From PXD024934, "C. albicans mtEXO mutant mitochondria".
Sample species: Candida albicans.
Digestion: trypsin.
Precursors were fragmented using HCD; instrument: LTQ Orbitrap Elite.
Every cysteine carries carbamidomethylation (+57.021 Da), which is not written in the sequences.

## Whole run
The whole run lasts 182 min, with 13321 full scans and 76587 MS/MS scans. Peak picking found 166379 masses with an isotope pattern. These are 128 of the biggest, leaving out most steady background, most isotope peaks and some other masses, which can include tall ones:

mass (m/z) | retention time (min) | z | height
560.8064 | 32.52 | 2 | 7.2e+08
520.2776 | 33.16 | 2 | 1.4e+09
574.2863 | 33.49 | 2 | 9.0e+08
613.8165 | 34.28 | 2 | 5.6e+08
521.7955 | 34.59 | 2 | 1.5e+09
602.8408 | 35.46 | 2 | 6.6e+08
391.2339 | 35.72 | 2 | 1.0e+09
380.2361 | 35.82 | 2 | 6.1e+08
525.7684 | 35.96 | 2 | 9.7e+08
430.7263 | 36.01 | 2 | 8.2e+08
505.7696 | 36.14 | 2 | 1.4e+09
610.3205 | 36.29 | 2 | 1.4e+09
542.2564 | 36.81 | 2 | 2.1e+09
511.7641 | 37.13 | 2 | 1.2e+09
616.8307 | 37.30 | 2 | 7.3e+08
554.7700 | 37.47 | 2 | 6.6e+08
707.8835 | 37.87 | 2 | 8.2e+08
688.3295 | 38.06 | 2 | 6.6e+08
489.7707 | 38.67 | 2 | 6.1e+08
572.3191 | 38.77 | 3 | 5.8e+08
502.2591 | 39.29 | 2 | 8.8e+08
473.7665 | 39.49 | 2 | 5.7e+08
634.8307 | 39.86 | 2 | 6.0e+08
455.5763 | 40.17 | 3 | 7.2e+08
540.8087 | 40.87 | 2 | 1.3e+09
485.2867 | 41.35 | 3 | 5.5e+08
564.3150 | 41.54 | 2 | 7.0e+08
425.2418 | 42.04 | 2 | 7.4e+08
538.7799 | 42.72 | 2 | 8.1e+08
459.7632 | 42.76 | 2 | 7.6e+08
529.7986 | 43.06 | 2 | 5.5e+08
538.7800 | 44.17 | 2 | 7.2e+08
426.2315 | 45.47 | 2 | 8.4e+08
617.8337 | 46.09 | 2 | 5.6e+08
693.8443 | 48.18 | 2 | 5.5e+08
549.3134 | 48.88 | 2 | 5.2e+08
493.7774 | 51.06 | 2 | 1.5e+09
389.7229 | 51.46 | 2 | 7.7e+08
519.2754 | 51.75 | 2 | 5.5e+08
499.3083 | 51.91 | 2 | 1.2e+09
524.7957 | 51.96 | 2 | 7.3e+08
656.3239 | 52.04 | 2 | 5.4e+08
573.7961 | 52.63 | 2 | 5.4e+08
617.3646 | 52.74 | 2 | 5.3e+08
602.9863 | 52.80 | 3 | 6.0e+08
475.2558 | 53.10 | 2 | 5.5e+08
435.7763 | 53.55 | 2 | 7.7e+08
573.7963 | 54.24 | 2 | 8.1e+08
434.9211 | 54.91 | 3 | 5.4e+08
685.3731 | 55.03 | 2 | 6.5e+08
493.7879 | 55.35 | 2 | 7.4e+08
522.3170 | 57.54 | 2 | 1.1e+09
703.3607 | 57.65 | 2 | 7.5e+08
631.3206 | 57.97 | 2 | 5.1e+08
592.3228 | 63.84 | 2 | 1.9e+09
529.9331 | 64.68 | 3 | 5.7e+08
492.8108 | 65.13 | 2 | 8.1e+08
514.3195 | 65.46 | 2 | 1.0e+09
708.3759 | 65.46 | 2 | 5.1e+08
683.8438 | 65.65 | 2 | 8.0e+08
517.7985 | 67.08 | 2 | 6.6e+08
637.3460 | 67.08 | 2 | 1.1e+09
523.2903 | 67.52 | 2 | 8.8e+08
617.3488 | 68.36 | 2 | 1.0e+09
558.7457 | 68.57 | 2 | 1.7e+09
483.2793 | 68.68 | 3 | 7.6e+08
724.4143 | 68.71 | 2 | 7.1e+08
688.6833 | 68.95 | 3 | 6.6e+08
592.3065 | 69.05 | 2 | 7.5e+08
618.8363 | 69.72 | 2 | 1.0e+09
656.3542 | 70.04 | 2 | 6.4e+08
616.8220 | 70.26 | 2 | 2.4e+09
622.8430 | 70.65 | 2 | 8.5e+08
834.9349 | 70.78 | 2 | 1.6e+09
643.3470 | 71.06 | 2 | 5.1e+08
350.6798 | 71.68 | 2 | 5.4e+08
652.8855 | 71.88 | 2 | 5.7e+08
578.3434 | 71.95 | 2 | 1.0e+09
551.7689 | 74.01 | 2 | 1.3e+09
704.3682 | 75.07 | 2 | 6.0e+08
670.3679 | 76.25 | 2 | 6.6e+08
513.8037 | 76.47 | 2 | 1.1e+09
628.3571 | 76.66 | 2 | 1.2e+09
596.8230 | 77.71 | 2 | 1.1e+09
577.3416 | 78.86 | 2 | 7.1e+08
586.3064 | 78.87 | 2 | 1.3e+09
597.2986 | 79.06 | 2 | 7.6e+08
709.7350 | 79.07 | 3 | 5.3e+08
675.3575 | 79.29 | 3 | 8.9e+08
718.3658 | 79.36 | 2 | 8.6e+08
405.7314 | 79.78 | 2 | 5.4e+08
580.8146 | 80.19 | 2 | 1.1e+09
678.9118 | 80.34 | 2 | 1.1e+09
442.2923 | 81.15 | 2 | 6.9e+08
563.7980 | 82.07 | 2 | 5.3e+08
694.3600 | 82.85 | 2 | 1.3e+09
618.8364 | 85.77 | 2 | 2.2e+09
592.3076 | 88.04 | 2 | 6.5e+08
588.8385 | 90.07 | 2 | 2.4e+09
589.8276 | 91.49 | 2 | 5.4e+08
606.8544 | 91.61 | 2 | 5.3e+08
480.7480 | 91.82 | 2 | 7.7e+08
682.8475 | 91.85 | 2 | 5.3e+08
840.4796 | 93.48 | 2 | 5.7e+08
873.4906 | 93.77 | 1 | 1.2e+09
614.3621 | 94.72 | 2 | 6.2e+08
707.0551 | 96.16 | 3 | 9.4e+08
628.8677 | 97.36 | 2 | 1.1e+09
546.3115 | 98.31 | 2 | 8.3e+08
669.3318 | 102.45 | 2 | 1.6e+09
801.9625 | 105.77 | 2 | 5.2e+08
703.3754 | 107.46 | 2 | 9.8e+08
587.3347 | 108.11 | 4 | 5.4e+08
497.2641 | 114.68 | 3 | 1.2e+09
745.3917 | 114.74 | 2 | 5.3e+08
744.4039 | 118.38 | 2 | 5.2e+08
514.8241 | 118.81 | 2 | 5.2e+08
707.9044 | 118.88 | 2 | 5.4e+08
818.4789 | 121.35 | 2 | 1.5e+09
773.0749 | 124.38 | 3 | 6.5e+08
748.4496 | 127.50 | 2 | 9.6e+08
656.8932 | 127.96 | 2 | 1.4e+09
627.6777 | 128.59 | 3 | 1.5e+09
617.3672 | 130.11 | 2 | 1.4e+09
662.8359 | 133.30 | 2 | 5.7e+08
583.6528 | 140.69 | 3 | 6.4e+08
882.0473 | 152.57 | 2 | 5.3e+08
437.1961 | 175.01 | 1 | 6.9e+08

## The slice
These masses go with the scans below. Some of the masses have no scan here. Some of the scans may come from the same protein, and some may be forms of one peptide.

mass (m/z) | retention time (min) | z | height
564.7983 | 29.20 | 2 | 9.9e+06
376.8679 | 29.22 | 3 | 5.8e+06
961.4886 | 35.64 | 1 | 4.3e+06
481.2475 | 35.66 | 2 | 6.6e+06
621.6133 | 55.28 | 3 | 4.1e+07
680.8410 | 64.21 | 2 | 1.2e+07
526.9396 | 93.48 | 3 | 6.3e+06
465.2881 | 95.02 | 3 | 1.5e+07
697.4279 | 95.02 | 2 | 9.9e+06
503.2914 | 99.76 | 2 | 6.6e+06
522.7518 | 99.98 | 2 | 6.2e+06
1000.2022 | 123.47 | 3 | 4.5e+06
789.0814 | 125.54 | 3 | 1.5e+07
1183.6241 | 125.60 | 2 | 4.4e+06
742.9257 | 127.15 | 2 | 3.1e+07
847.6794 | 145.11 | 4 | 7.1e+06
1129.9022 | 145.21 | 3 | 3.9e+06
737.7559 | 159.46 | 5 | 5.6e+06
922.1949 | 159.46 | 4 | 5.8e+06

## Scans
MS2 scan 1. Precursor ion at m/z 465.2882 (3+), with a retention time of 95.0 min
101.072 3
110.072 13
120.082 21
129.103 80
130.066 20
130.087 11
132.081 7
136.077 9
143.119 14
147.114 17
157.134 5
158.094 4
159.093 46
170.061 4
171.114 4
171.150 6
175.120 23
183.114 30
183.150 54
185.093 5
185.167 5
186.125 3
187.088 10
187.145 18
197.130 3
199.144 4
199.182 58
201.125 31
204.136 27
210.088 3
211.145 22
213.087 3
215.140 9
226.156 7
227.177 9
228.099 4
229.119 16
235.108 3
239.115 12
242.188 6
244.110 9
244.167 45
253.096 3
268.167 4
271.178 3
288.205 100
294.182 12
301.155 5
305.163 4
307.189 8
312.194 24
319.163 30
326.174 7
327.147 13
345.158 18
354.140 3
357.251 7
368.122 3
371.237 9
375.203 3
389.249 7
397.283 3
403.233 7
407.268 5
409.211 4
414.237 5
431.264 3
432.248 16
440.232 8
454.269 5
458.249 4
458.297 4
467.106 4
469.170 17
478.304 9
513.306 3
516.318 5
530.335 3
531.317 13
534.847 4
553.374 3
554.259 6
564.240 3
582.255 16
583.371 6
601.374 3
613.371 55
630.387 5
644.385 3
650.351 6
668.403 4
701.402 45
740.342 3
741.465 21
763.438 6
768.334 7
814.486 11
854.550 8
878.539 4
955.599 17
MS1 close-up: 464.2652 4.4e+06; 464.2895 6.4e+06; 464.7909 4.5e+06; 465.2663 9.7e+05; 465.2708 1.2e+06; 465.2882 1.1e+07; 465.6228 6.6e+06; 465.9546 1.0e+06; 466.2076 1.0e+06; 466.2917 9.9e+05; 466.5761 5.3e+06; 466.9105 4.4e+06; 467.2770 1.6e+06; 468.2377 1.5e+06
Peak annotations: 175.120 y1 +R | 288.205 y2 +I | 403.233 y3 +D | 516.318 y4 +I | 613.371 y5 +P | 307.189 y5++ | 741.465 y6 +K | 371.237 y6++ | 854.550 y7 +I | 955.599 y8 +T | 478.304 y8++ | 534.847 y9++ +I | 583.371 y10++ +P | 389.249 y10+++ | 229.119 b2 +LD | 326.174 b3 +P | 878.539 b8 | 158.094 y1-NH3 | 271.178 y2-NH3 | 431.264 b8-NH3++ | 201.125 a2 | 294.182 int. PIT-H2O | 312.194 int. PIT | 454.269 int. KPID | 553.374 int. PITIK
Candidates:
#1 LDPITIKPIDIR | secure, 99%
Protein: Cation-transporting ATPase (CAALFM_C202490CA, A0A1D8PGL4)
Apparently also in the isolation window: IIGWTLPK [z=2] - 147.114 y1 | 227.177 b2 | 244.167 y2 | 357.251 y3 | 458.297 y4 | 644.385 y5 | 701.402 y6 | 814.486 y7

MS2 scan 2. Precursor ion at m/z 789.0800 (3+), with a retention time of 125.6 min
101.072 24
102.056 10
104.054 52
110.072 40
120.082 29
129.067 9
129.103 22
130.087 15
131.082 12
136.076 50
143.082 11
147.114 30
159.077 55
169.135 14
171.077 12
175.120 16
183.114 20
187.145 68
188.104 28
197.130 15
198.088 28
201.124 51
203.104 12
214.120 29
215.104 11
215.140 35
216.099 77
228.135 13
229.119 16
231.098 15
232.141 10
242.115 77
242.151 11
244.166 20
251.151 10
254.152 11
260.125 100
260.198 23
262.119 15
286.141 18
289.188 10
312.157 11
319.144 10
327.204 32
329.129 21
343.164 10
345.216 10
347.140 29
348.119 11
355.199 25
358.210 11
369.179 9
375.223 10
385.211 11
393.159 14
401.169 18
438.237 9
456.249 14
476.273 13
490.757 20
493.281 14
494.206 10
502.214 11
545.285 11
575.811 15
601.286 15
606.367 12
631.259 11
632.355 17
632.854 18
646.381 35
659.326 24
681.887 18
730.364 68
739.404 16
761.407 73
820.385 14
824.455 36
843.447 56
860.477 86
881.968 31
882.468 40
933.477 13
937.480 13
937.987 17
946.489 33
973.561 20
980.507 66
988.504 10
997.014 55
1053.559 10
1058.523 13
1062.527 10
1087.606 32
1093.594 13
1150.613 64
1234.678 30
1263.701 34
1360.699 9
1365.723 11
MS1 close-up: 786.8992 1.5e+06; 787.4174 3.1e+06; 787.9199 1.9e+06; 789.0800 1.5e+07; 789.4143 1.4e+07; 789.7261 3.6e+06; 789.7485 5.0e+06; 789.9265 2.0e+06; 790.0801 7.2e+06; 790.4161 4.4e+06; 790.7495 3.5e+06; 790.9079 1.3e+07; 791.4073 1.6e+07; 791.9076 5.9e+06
Peak annotations: 175.120 y1 +R | 232.141 y2 +G | 545.285 y5 +NAQ | 659.326 y6 +N | 730.364 y7 +A | 843.447 y8 +L | 980.507 y9 +H | 490.757 y9++ | 1093.594 y10 +L | 1150.613 y11 +G | 575.811 y11++ | 1263.701 y12 +L | 632.355 y12++ | 681.887 y13++ +V | 739.404 y14++ +D | 824.455 y16++ +GL | 881.968 y17++ +D | 946.489 y18++ +E | 997.014 y19++ +T | 1053.559 y20++ +L | 159.077 b2 +TG | 260.125 b3 +T | 937.480 y18-H2O++ | 988.504 y19-NH3++ | 242.115 b3-H2O | 355.199 b4-H2O | 456.249 b5-H2O | 131.082 a2 | 286.141 int. DGL | 385.211 int. GLDV | 401.169 int. DGLD | 101.072 Imm-Q | 102.056 Imm-E | 110.072 Imm-H | 632.854 y12++ isotope | 882.468 y17++ isotope | 937.987 y18-H2O++ isotope
Candidates:
#1 TGTLTEDGLDVLGLHLANNAQGR | secure, 99%
Protein: Cation-transporting ATPase (CAALFM_C202490CA, A0A1D8PGL4)

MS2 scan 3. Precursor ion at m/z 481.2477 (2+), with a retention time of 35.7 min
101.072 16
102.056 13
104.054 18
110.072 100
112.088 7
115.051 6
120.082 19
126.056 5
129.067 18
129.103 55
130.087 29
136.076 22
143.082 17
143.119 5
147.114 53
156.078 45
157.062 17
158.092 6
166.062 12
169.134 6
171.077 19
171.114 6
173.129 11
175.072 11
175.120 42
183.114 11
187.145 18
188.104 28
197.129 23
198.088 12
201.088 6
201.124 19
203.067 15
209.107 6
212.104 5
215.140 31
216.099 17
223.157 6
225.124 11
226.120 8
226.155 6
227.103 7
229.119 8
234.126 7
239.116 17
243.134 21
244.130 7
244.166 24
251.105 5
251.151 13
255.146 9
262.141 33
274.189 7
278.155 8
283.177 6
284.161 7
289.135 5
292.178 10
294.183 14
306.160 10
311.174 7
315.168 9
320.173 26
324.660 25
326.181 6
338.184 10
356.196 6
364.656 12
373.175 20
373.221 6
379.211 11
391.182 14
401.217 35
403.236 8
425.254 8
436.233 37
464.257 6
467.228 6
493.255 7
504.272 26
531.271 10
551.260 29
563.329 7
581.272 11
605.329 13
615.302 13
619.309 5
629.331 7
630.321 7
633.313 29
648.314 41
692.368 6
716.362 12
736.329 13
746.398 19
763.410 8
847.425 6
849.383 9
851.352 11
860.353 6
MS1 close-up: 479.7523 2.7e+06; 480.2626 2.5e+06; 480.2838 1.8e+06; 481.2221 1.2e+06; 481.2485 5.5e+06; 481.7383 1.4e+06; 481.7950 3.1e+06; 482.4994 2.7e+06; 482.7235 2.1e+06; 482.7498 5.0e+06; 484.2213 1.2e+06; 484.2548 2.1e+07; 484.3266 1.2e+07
Peak annotations: 147.114 y1 +K | 262.141 y2 +D | 391.182 y3 +E | 504.272 y4 +I | 633.313 y5 +E | 746.398 y6 +I | 216.099 b2 +NT | 129.103 y1-H2O | 130.087 y1-NH3 | 244.130 y2-H2O | 373.175 y3-H2O | 615.302 y5-H2O | 198.088 b2-H2O | 311.174 b3-H2O | 188.104 a2 | 102.056 Imm-E
Candidates:
#1 NTIEIEDK | secure, 99%
Protein: Cation-transporting ATPase (CAALFM_C202490CA, A0A1D8PGL4)

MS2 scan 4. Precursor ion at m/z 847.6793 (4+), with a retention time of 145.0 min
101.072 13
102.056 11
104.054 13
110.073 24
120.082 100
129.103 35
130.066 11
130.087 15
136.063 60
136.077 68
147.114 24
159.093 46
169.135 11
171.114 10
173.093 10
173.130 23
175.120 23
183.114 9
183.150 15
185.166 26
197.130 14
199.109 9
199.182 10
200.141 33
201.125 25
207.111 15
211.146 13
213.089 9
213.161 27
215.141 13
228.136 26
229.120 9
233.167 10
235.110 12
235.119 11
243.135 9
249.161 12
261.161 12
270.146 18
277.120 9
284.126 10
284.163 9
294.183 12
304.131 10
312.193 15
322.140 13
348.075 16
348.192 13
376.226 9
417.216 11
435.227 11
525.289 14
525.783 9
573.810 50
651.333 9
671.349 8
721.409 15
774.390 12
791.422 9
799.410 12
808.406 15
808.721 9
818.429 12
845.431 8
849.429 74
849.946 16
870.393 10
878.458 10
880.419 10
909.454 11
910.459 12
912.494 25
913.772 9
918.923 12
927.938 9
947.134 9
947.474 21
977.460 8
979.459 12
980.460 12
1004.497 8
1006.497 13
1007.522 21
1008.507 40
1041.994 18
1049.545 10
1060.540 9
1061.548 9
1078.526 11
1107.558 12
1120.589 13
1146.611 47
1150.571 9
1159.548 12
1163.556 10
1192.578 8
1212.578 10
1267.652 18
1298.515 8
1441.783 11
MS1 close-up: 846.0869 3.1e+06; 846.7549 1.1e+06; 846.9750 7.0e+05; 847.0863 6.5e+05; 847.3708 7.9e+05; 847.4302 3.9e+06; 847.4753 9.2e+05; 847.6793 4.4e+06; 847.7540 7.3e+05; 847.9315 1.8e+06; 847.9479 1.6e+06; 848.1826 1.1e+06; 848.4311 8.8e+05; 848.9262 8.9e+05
Peak annotations: 175.120 y1 +R | 671.349 y5 | 799.410 y6 +Q | 912.494 y7 +I | 1049.545 y8 +H | 525.289 y8++ | 1146.611 y9 +P | 573.810 y9++ | 1441.783 y12 +PVV | 721.409 y12++ | 913.772 y23+++ | 201.125 b2 +LS | 435.227 b4 +SF | 1163.556 b11 | 183.114 b2-H2O | 270.146 b3-H2O | 417.216 b4-H2O | 173.130 a2 | 304.131 int. SSF-H2O | 322.140 int. SSF | 348.192 int. SFL | 101.072 Imm-Q | 102.056 Imm-E | 110.073 Imm-H | 120.082 Imm-F | 136.077 Imm-Y
Candidates:
#1 LSSFLVGTDDQFDFEKDPVVPHIQSFVYR via the M+2 peak | probable, 90%
Protein: Cation-transporting ATPase (CAALFM_C202490CA, A0A1D8PGL4)

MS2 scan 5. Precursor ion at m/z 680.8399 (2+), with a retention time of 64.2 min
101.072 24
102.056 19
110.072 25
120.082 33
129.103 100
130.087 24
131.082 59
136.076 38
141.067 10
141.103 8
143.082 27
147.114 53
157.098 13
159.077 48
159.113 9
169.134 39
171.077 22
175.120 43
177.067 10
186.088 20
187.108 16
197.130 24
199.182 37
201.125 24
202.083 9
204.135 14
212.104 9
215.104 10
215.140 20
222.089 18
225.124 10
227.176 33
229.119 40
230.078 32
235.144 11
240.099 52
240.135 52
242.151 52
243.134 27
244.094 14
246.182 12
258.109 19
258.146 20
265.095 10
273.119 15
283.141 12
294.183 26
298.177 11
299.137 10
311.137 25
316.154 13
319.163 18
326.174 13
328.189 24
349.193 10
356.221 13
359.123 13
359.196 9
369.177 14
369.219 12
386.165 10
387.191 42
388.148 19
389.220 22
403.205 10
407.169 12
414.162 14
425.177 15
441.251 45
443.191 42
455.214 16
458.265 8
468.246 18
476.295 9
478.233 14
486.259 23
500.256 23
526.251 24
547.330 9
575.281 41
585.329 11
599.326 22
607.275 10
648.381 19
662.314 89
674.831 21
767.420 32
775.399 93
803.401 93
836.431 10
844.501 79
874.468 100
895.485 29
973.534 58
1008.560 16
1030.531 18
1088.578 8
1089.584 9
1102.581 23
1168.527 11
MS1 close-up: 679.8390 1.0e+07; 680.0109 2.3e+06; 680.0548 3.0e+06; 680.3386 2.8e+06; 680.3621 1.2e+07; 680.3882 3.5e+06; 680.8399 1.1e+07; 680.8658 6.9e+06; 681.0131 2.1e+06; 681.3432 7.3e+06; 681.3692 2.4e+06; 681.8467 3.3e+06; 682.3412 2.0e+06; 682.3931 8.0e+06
Peak annotations: 147.114 y1 +K | 246.182 y2 +V | 476.295 y4 +MV | 547.330 y5 +A | 648.381 y6 +T | 844.501 y8 +PV | 973.534 y9 +E | 1088.578 y10 +D | 159.077 b2 +SA | 273.119 b3 +N | 388.148 b4 +D | 129.103 y1-H2O | 130.087 y1-NH3 | 141.067 b2-H2O | 131.082 a2 | 102.056 Imm-E | 1089.584 y10 isotope
Candidates:
#1 SANDEPVTAMVVK | probable, 90%
Protein: Cation-transporting ATPase (CAALFM_C202490CA, A0A1D8PGL4)

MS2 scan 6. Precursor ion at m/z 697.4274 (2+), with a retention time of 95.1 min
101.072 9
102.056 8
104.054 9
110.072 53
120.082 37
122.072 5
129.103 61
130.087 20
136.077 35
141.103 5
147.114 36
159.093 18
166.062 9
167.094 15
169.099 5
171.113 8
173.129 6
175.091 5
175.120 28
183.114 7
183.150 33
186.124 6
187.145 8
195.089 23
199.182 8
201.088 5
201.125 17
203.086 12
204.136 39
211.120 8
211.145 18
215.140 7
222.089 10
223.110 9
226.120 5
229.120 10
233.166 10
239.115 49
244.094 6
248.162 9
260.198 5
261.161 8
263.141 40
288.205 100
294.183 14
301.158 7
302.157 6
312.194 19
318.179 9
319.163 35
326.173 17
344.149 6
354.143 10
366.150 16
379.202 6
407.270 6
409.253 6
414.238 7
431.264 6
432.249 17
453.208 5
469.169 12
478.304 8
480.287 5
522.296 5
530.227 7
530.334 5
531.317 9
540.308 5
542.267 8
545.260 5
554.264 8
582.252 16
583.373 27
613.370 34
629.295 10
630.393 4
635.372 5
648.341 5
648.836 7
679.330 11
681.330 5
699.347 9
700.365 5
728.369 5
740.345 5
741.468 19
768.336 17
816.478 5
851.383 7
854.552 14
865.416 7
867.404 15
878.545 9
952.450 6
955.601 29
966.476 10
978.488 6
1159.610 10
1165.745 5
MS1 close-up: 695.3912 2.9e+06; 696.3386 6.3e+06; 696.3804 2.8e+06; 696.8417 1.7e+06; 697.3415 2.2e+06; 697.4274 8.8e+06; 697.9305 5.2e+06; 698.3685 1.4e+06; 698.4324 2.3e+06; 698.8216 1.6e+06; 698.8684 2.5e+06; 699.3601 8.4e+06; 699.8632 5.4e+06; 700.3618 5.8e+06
Same neutral mass as scan 1, at another charge and at about the same time. Recurring here: scan 1's y1, y2, y5, y6, y7, y8, y8++ and y10++.
Peak annotations: 175.120 y1 +R | 288.205 y2 +I | 613.370 y5 +PID | 741.468 y6 +K | 854.552 y7 +I | 955.601 y8 +T | 478.304 y8++ | 1165.745 y10 +PI | 583.373 y10++ | 229.120 b2 +LD | 326.173 b3 +P | 540.308 b5 +IT | 878.545 b8 +IKP | 522.296 b5-H2O | 431.264 b8-NH3++ | 201.125 a2 | 294.183 int. PIT-H2O | 312.194 int. PIT
Candidates:
#1 LDPITIKPIDIR | secure, 99%
Protein: Cation-transporting ATPase (CAALFM_C202490CA, A0A1D8PGL4)

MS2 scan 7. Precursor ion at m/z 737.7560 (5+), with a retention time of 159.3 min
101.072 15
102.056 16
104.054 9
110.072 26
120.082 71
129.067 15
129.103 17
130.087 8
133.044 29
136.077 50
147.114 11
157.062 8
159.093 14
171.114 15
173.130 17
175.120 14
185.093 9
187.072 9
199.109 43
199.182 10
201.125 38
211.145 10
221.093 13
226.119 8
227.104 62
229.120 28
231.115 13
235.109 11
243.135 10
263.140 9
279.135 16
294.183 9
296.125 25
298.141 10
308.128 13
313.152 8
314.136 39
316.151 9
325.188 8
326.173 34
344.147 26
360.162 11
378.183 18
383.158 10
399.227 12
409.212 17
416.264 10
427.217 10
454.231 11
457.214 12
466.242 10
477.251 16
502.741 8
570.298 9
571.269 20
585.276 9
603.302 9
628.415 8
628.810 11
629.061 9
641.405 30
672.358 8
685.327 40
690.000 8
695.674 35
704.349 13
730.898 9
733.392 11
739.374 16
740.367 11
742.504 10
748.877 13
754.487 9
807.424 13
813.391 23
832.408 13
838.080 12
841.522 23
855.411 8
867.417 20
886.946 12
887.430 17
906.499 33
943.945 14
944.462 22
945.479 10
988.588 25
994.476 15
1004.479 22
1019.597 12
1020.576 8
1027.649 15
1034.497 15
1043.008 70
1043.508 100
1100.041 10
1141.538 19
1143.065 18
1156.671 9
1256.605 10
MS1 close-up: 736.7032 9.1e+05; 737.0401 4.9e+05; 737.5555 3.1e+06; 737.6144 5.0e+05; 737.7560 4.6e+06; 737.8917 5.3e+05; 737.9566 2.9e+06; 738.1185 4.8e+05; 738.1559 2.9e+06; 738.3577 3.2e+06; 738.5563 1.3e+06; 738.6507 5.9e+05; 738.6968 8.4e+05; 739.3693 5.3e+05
Peak annotations: 175.120 y1 +R | 466.242 y4 +SGF | 603.302 y5 +H | 704.349 y6 +T | 867.417 y7 +Y | 1004.479 y8 +H | 502.741 y8++ | 1141.538 y9 +H | 571.269 y9++ | 748.877 y12++ +ELL | 886.946 y14++ +FE | 943.945 y15++ +N | 994.476 y16++ +T | 1043.008 y17++ +P | 695.674 y17+++ | 1143.065 y19++ +SL | 129.067 b2 +GA | 226.119 b3 +P | 454.231 b5 +EV | 585.276 b6 +M | 813.391 b8 +LD | 740.367 y12-NH3++ | 1034.497 y17-NH3++ | 101.072 a2 | 296.125 int. SPE-H2O | 298.141 int. APE | 313.152 int. PTN | 314.136 int. SPE | 326.173 int. PEV | 360.162 int. EVM | 399.227 int. SLPT | 457.214 int. PEVM | 570.298 int. PEVML | 685.327 int. PEVMLD | 102.056 Imm-E | 104.054 Imm-M | 110.072 Imm-H | 120.082 Imm-F | 133.044 Imm-C(cam) | 136.077 Imm-Y | 1043.508 y17++ isotope
Candidates:
#1 GAPEVMLDICSPESLPTNFEELLHHYTHSGFR via the M+1 peak | secure, 98%
Protein: Cation-transporting ATPase (CAALFM_C202490CA, A0A1D8PGL4)

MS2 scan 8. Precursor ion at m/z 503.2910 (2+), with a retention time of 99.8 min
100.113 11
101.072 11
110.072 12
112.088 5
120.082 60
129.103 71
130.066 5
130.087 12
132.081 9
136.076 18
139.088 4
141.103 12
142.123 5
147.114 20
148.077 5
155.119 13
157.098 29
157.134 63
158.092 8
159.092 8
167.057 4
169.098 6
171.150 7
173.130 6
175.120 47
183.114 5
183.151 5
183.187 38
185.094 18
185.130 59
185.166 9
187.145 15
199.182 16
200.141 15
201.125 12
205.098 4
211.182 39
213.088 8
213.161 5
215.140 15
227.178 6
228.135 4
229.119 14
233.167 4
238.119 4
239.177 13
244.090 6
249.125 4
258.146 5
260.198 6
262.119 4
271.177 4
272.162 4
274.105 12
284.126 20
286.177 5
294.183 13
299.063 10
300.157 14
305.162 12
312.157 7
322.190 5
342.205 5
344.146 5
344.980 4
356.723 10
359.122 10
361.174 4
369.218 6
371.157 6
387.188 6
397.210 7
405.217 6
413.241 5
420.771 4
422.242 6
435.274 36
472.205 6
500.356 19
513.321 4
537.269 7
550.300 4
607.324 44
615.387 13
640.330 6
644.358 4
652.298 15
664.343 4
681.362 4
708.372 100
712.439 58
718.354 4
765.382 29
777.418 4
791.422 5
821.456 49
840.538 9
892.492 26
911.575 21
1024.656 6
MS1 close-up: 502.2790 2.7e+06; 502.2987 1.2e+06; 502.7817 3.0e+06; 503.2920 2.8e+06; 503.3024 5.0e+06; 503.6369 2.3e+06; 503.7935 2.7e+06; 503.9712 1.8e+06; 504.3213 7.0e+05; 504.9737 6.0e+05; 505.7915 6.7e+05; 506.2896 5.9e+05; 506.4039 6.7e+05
Peak annotations: 175.120 y1 +R | 322.190 y2 +F | 435.274 y3 +I | 550.300 y4 +D | 607.324 y5 +G | 708.372 y6 +T | 821.456 y7 +I | 892.492 y8 +A | 185.130 b2 +LA | 158.092 y1-NH3 | 305.162 y2-NH3 | 157.134 a2 | 272.162 int. ITG | 274.105 int. TGD | 286.177 int. AIT | 387.188 int. ITGD | 112.088 Imm-R-NH3 | 120.082 Imm-F
Candidates:
#1 LAITGDIFR | secure, 99%
Protein: Cation-transporting ATPase (CAALFM_C202490CA, A0A1D8PGL4)

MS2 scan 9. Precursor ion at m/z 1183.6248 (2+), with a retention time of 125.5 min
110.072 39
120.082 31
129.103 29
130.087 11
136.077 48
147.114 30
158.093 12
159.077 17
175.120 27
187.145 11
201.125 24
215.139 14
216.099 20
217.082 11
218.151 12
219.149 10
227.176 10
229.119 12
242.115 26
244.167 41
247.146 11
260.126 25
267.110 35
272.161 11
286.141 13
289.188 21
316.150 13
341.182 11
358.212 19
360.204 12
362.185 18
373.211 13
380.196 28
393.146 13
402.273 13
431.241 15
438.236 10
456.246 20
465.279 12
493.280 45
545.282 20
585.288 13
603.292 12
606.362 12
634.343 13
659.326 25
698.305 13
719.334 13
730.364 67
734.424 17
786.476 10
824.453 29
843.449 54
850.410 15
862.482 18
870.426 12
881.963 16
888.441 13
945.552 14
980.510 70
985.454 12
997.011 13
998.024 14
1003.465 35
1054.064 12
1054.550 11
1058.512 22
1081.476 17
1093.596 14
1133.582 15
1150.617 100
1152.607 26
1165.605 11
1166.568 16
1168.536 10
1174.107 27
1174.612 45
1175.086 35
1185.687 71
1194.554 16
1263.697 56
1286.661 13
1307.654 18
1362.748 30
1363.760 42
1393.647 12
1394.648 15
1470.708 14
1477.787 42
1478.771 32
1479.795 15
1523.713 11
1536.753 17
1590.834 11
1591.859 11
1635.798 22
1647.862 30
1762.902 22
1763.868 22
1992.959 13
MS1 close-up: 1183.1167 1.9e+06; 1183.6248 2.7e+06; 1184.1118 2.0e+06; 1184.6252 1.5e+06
Peak annotations: 175.120 y1 +R | 360.204 y3 +QG | 431.241 y4 +A | 545.282 y5 +N | 659.326 y6 +N | 730.364 y7 +A | 843.449 y8 +L | 980.510 y9 +H | 1093.596 y10 +L | 1150.617 y11 +G | 1263.697 y12 +L | 1362.748 y13 +V | 1477.787 y14 +D | 824.453 y16++ +GL | 881.963 y17++ +D | 997.011 y19++ +TE | 159.077 b2 +TG | 260.126 b3 +T | 373.211 b4 +L | 603.292 b6 +TE | 888.441 b9 +DGL | 1003.465 b10 +D | 158.093 y1-NH3 | 1133.582 y11-NH3 | 242.115 b3-H2O | 456.246 b5-H2O | 585.288 b6-H2O | 870.426 b9-H2O | 985.454 b10-H2O | 1174.107 parent-H2O++ | 1174.612 parent-NH3++ | 187.145 int. TL-CO | 201.125 int. LD-CO | 215.139 int. TL | 229.119 int. LD | 272.161 int. GTL | 286.141 int. DGL | 110.072 Imm-H | 1363.760 y13 isotope
Candidates:
#1 TGTLTEDGLDVLGLHLANNAQGR via the M+1 peak | probable, 90%
Protein: Cation-transporting ATPase (CAALFM_C202490CA, A0A1D8PGL4)

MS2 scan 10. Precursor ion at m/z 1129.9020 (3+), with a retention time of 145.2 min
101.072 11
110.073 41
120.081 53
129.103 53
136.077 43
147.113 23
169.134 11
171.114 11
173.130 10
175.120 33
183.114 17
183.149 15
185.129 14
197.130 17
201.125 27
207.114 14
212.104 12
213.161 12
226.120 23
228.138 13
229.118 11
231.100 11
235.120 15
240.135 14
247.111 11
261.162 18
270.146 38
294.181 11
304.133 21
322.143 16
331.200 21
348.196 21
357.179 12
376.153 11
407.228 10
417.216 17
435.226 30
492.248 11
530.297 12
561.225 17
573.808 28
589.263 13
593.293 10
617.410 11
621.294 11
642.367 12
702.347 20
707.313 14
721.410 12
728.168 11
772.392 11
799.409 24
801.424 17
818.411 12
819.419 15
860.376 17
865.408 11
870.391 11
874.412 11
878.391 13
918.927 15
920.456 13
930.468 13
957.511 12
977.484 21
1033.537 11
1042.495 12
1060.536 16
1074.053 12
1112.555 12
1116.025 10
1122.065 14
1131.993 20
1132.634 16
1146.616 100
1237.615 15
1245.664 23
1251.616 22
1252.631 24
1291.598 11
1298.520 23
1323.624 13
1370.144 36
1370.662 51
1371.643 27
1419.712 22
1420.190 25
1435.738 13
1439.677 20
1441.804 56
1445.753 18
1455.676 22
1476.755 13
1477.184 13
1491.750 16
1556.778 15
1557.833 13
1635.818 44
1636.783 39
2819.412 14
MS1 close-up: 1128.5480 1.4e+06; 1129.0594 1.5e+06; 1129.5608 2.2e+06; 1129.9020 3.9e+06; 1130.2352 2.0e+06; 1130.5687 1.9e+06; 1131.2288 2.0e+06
Peak annotations: 175.120 y1 +R | 799.409 y6 | 1146.616 y9 +PHI | 573.808 y9++ | 1245.664 y10 +V | 1441.804 y12 +PV | 721.410 y12++ | 1370.144 y23++ | 1419.712 y24++ +V | 1636.783 y28++ | 201.125 b2 +LS | 435.226 b4 +SF | 920.456 b9 | 1237.615 b22++ | 183.114 b2-H2O | 270.146 b3-H2O | 417.216 b4-H2O | 530.297 b5-H2O | 173.130 a2 | 407.228 a4 | 304.133 int. SSF-H2O | 322.143 int. SSF | 348.196 int. SFL | 101.072 Imm-Q | 110.073 Imm-H | 120.081 Imm-F | 136.077 Imm-Y
Candidates:
#1 LSSFLVGTDDQFDFEKDPVVPHIQSFVYR via the M+2 peak | uncertain, 55%
#2 LSSFLVGTDDQ[Deamidated]FDFEKDPVVPHIQSFVYR via the M+1 peak | outside chance, 35%
The 1 Da shift has two readings: isotope or deamidation.
Protein: Cation-transporting ATPase (CAALFM_C202490CA, A0A1D8PGL4)

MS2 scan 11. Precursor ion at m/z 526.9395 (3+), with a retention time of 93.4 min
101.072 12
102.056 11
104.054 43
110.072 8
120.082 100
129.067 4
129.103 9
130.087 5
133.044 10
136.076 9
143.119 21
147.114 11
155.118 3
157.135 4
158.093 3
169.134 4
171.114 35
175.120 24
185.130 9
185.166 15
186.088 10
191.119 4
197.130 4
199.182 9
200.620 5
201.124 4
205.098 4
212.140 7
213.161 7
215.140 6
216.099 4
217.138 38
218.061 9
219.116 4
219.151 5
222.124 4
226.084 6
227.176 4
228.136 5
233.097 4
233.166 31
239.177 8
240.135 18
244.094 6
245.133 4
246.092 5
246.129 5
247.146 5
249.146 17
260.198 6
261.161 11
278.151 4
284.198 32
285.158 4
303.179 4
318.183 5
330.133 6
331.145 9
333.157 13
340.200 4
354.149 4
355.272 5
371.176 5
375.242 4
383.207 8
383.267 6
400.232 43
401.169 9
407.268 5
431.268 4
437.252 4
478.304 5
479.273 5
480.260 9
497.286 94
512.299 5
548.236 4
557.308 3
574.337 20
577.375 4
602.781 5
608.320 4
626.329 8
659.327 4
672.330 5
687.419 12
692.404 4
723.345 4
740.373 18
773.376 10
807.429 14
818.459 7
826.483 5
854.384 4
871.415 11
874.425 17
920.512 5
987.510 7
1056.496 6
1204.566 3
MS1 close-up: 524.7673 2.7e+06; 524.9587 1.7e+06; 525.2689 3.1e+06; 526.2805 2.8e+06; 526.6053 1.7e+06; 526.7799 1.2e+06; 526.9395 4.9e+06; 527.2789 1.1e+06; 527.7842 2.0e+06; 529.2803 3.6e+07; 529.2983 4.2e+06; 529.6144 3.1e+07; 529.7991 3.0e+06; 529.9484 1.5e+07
Peak annotations: 175.120 y1 +R | 512.299 y4 +HSL | 672.330 y5 +C | 773.376 y6 +T | 874.425 y7 +T | 987.510 y8 +L | 1204.566 y10 +GC | 602.781 y10++ | 659.327 y11++ +L | 261.161 b2 +FL | 431.268 b4 +LG | 158.093 y1-NH3 | 233.166 a2 | 284.198 int. LLG | 331.145 int. LGC | 110.072 Imm-H | 120.082 Imm-F | 133.044 Imm-C(cam)
Candidates:
#1 FLLGCLTTCHSLR via the M+1 peak | secure, 99%
Protein: Cation-transporting ATPase (CAALFM_C202490CA, A0A1D8PGL4)

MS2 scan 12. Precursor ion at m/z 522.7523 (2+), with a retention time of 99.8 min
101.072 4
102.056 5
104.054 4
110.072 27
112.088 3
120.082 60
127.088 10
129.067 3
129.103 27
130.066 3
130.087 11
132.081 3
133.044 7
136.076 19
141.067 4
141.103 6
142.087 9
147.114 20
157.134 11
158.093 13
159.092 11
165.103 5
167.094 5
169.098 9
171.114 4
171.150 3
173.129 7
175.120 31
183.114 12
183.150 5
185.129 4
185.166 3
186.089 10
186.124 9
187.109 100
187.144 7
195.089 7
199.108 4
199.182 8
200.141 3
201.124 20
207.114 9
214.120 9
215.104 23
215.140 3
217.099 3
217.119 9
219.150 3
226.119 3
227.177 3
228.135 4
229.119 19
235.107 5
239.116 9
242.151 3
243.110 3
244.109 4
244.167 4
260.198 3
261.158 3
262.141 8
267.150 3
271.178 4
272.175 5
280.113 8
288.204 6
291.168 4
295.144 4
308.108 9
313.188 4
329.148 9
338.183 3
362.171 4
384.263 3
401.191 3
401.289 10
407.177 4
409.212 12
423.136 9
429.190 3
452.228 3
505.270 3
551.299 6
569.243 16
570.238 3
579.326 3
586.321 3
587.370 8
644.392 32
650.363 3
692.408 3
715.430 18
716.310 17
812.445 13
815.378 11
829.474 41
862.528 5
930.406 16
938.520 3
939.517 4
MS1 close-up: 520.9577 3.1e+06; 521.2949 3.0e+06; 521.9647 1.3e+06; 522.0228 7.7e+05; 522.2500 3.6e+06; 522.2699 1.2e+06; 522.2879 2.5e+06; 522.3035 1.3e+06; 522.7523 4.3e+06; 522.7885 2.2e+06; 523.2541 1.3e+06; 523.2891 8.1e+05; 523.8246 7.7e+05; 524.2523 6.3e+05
Peak annotations: 147.114 y1 +K | 262.141 y2 +D | 409.212 y3 +F | 569.243 y4 +C | 716.310 y5 +F | 815.378 y6 +V | 930.406 y7 +D | 229.119 b2 +ID | 129.103 y1-H2O | 130.087 y1-NH3 | 201.124 a2 | 362.171 int. DVF | 407.177 int. VFC | 423.136 int. CFD | 120.082 Imm-F | 133.044 Imm-C(cam)
Candidates:
#1 IDVFCFDK via the M+1 peak | secure, 99%
Protein: Cation-transporting ATPase (CAALFM_C202490CA, A0A1D8PGL4)

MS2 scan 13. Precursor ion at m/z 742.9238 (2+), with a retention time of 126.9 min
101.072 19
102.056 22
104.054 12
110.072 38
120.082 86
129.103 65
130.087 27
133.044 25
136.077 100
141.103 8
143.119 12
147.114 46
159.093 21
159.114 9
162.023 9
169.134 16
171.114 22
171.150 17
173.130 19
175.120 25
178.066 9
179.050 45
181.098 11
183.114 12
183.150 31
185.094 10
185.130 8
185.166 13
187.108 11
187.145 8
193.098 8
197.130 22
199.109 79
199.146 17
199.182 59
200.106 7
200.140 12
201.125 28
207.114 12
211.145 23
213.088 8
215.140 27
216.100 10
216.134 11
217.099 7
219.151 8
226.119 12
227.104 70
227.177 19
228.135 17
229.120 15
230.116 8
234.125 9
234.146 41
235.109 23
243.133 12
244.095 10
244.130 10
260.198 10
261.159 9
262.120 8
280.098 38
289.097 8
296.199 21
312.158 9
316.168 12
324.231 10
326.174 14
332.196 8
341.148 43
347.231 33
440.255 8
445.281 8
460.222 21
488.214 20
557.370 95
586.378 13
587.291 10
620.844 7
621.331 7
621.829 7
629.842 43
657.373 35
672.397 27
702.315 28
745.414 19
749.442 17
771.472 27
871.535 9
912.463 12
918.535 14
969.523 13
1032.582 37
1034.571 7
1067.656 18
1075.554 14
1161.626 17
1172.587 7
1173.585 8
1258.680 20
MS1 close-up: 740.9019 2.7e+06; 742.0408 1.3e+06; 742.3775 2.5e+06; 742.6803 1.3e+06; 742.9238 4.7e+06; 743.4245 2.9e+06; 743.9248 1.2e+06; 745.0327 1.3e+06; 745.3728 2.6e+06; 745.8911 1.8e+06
Peak annotations: 147.114 y1 +K | 234.146 y2 +S | 347.231 y3 +L | 557.370 y5 +PI | 672.397 y6 +D | 771.472 y7 +V | 918.535 y8 +F | 1032.582 y9 +N | 1161.626 y10 +E | 1258.680 y11 +P | 629.842 y11++ | 227.177 b2 +LL | 324.231 b3 +P | 129.103 y1-H2O | 130.087 y1-NH3 | 216.134 y2-H2O | 621.331 y11-NH3++ | 199.182 a2 | 312.158 int. VDP | 326.174 int. DPI | 341.148 int. PEN | 488.214 int. PENF | 587.291 int. PENFV | 702.315 int. PENFVD | 102.056 Imm-E | 120.082 Imm-F | 621.829 y11-NH3++ isotope
Candidates:
#1 LLPENFVDPILSK | secure, 99%
Protein: Cation-transporting ATPase (CAALFM_C202490CA, A0A1D8PGL4)

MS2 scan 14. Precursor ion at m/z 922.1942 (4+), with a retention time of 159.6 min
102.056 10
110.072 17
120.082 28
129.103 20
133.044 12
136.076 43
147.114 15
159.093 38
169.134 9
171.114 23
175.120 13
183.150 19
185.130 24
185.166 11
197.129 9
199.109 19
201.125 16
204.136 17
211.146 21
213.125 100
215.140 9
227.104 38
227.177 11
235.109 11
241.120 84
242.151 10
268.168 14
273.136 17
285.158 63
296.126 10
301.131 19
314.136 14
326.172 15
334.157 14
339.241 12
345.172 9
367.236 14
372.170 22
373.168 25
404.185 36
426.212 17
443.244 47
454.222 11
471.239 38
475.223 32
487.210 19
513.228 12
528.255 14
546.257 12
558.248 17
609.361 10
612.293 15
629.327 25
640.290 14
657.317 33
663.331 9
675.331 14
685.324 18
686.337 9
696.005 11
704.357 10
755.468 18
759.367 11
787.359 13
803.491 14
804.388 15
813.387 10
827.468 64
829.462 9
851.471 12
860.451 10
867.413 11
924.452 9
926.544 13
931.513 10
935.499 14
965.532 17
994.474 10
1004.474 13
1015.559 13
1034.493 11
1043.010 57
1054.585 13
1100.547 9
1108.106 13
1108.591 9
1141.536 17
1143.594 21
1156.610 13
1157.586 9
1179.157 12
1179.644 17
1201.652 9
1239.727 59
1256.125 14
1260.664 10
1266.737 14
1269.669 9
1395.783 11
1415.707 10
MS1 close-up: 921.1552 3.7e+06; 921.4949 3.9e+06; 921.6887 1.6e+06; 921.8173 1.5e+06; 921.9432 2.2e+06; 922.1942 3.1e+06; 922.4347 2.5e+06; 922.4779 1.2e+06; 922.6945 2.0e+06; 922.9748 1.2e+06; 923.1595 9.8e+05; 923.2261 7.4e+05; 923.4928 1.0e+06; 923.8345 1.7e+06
Peak annotations: 175.120 y1 +R | 704.357 y6 | 867.413 y7 +Y | 1004.474 y8 +H | 1141.536 y9 +H | 994.474 y16++ | 663.331 y16+++ | 1043.010 y17++ +P | 1256.125 y21++ | 454.222 b5 | 813.387 b8 +MLD | 686.337 y6-H2O | 804.388 y13-H2O++ | 1034.493 y17-NH3++ | 102.056 Imm-E | 110.072 Imm-H | 120.082 Imm-F | 133.044 Imm-C(cam) | 136.076 Imm-Y
Candidates:
#1 GAPEVMLDICSPESLPTNFEELLHHYTHSGFR via the M+2 peak | probable, 90%
Protein: Cation-transporting ATPase (CAALFM_C202490CA, A0A1D8PGL4)

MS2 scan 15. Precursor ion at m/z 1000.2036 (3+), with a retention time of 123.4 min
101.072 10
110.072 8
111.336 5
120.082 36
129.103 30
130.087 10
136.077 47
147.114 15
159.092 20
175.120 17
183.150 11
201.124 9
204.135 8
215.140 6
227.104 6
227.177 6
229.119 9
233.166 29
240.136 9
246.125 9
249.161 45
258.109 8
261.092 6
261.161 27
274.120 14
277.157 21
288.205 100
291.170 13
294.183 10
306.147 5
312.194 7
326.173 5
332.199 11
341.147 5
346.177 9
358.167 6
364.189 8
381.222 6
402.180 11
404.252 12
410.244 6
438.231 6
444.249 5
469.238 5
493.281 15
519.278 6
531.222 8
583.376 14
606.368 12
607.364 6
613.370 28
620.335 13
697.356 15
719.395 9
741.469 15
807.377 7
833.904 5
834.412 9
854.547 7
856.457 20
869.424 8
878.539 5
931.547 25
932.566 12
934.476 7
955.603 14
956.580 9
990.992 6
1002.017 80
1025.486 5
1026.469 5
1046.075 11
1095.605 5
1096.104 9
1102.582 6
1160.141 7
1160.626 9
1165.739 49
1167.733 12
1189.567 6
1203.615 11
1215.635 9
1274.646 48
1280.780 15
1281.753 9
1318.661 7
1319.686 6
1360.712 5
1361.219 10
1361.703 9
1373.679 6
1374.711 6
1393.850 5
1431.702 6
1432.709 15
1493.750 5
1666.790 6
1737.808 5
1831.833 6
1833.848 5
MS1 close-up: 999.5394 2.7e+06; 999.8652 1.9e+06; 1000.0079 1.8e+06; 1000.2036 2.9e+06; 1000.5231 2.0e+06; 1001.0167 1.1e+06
Peak annotations: 175.120 y1 +R | 288.205 y2 +I | 613.370 y5 +PID | 741.469 y6 +K | 854.547 y7 +I | 955.603 y8 +T | 1165.739 y10 +PI | 583.376 y10++ | 1280.780 y11 +D | 1393.850 y12 +L | 931.547 y16++ | 1046.075 y18++ +ND | 1095.605 y19++ +V | 1160.141 y20++ +E | 1360.712 y23++ +SWQ | 277.157 b2 +YI | 364.189 b3 +S | 807.377 b6 +WQE | 1831.833 b15 | 1215.635 y21-NH3++ | 346.177 b3-H2O | 249.161 a2 | 294.183 int. PIT-H2O | 312.194 int. PIT | 326.173 int. LDP | 341.147 int. PEN | 402.180 int. SWQ | 531.222 int. SWQE | 697.356 int. PENKLD | 101.072 Imm-Q | 136.077 Imm-Y | 159.092 Imm-W | 1096.104 y19++ isotope | 1361.219 y23++ isotope
Candidates:
#1 YISWQEVNDPENKLDPITIKPIDIR via the M+2 peak | secure, 98%
Protein: Cation-transporting ATPase (CAALFM_C202490CA, A0A1D8PGL4)

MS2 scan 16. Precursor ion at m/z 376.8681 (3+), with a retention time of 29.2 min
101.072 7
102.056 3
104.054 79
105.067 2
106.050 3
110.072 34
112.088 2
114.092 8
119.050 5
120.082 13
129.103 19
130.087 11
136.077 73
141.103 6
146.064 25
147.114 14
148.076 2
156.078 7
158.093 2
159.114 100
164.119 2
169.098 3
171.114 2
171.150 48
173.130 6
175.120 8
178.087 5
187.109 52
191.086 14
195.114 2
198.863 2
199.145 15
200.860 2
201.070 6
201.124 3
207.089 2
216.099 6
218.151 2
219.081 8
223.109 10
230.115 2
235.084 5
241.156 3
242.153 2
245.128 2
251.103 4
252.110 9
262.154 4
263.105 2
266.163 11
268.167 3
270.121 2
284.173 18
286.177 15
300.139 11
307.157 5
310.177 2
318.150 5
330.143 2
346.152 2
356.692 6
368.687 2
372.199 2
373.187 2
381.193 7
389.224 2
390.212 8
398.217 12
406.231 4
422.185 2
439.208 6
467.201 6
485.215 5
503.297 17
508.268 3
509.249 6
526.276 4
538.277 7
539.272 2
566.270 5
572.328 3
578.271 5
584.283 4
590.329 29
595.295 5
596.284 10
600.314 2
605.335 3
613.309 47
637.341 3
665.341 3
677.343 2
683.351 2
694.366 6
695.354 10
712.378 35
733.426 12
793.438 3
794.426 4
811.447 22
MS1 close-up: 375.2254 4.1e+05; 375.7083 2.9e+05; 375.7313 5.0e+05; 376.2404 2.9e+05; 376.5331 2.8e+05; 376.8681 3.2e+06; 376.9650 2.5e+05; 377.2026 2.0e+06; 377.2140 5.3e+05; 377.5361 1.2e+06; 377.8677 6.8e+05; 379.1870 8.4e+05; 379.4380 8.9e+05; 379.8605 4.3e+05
Peak annotations: 147.114 y1 +K | 284.173 y2 +H | 398.217 y3 +N | 526.276 y4 +Q | 613.309 y5 +S | 307.157 y5++ | 712.378 y6 +V | 356.692 y6++ | 811.447 y7 +V | 406.231 y7++ | 219.081 b2 +MS | 318.150 b3 +V | 129.103 y1-H2O | 130.087 y1-NH3 | 266.163 y2-H2O | 381.193 y3-NH3 | 508.268 y4-H2O | 509.249 y4-NH3 | 595.295 y5-H2O | 596.284 y5-NH3 | 694.366 y6-H2O | 695.354 y6-NH3 | 793.438 y7-H2O | 794.426 y7-NH3 | 201.070 b2-H2O | 300.139 b3-H2O | 191.086 a2 | 268.167 int. SVV-H2O | 286.177 int. SVV | 330.143 int. SQN | 467.201 int. SQNH | 101.072 Imm-Q | 104.054 Imm-M | 110.072 Imm-H
Candidates:
#1 MSVVVSQNHK | secure, 99%
Protein: Cation-transporting ATPase (CAALFM_C202490CA, A0A1D8PGL4)

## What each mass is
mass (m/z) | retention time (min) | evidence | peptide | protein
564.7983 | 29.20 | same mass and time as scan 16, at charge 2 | MSVVVSQNHK | Cation-transporting ATPase (A0A1D8PGL4)
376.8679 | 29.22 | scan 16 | MSVVVSQNHK | Cation-transporting ATPase (A0A1D8PGL4)
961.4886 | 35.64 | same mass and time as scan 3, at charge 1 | NTIEIEDK | Cation-transporting ATPase (A0A1D8PGL4)
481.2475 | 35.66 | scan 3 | NTIEIEDK | Cation-transporting ATPase (A0A1D8PGL4)
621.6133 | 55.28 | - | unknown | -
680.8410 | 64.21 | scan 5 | SANDEPVTAMVVK | Cation-transporting ATPase (A0A1D8PGL4)
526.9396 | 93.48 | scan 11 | FLLGCLTTCHSLR via the M+1 peak | Cation-transporting ATPase (A0A1D8PGL4)
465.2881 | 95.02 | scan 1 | LDPITIKPIDIR | Cation-transporting ATPase (A0A1D8PGL4)
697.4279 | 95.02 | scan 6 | LDPITIKPIDIR | Cation-transporting ATPase (A0A1D8PGL4)
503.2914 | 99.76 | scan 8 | LAITGDIFR | Cation-transporting ATPase (A0A1D8PGL4)
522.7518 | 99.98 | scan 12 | IDVFCFDK via the M+1 peak | Cation-transporting ATPase (A0A1D8PGL4)
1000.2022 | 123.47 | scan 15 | YISWQEVNDPENKLDPITIKPIDIR via the M+2 peak | Cation-transporting ATPase (A0A1D8PGL4)
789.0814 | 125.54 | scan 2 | TGTLTEDGLDVLGLHLANNAQGR | Cation-transporting ATPase (A0A1D8PGL4)
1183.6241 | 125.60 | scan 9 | TGTLTEDGLDVLGLHLANNAQGR via the M+1 peak | Cation-transporting ATPase (A0A1D8PGL4)
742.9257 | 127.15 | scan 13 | LLPENFVDPILSK | Cation-transporting ATPase (A0A1D8PGL4)
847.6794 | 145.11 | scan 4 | LSSFLVGTDDQFDFEKDPVVPHIQSFVYR via the M+2 peak | Cation-transporting ATPase (A0A1D8PGL4)
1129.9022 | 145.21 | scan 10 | LSSFLVGTDDQFDFEKDPVVPHIQSFVYR via the M+2 peak (uncertain) | Cation-transporting ATPase (A0A1D8PGL4)
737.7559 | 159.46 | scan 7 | GAPEVMLDICSPESLPTNFEELLHHYTHSGFR via the M+1 peak | Cation-transporting ATPase (A0A1D8PGL4)
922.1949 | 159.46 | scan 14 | GAPEVMLDICSPESLPTNFEELLHHYTHSGFR via the M+2 peak | Cation-transporting ATPase (A0A1D8PGL4)

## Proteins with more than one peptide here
- Scans 1, 2, 3, 4, 5, 6, 7, 8, 9, 10, 11, 12, 13, 14, 15 and 16: 12 peptides of Cation-transporting ATPase (CAALFM_C202490CA, A0A1D8PGL4). These scans cover residues 328-356, 405-412, 549-561, 575-587, 697-727, 757-769, 825-834, 841-872, 966-990 and 997-1005 of its 1350 residues.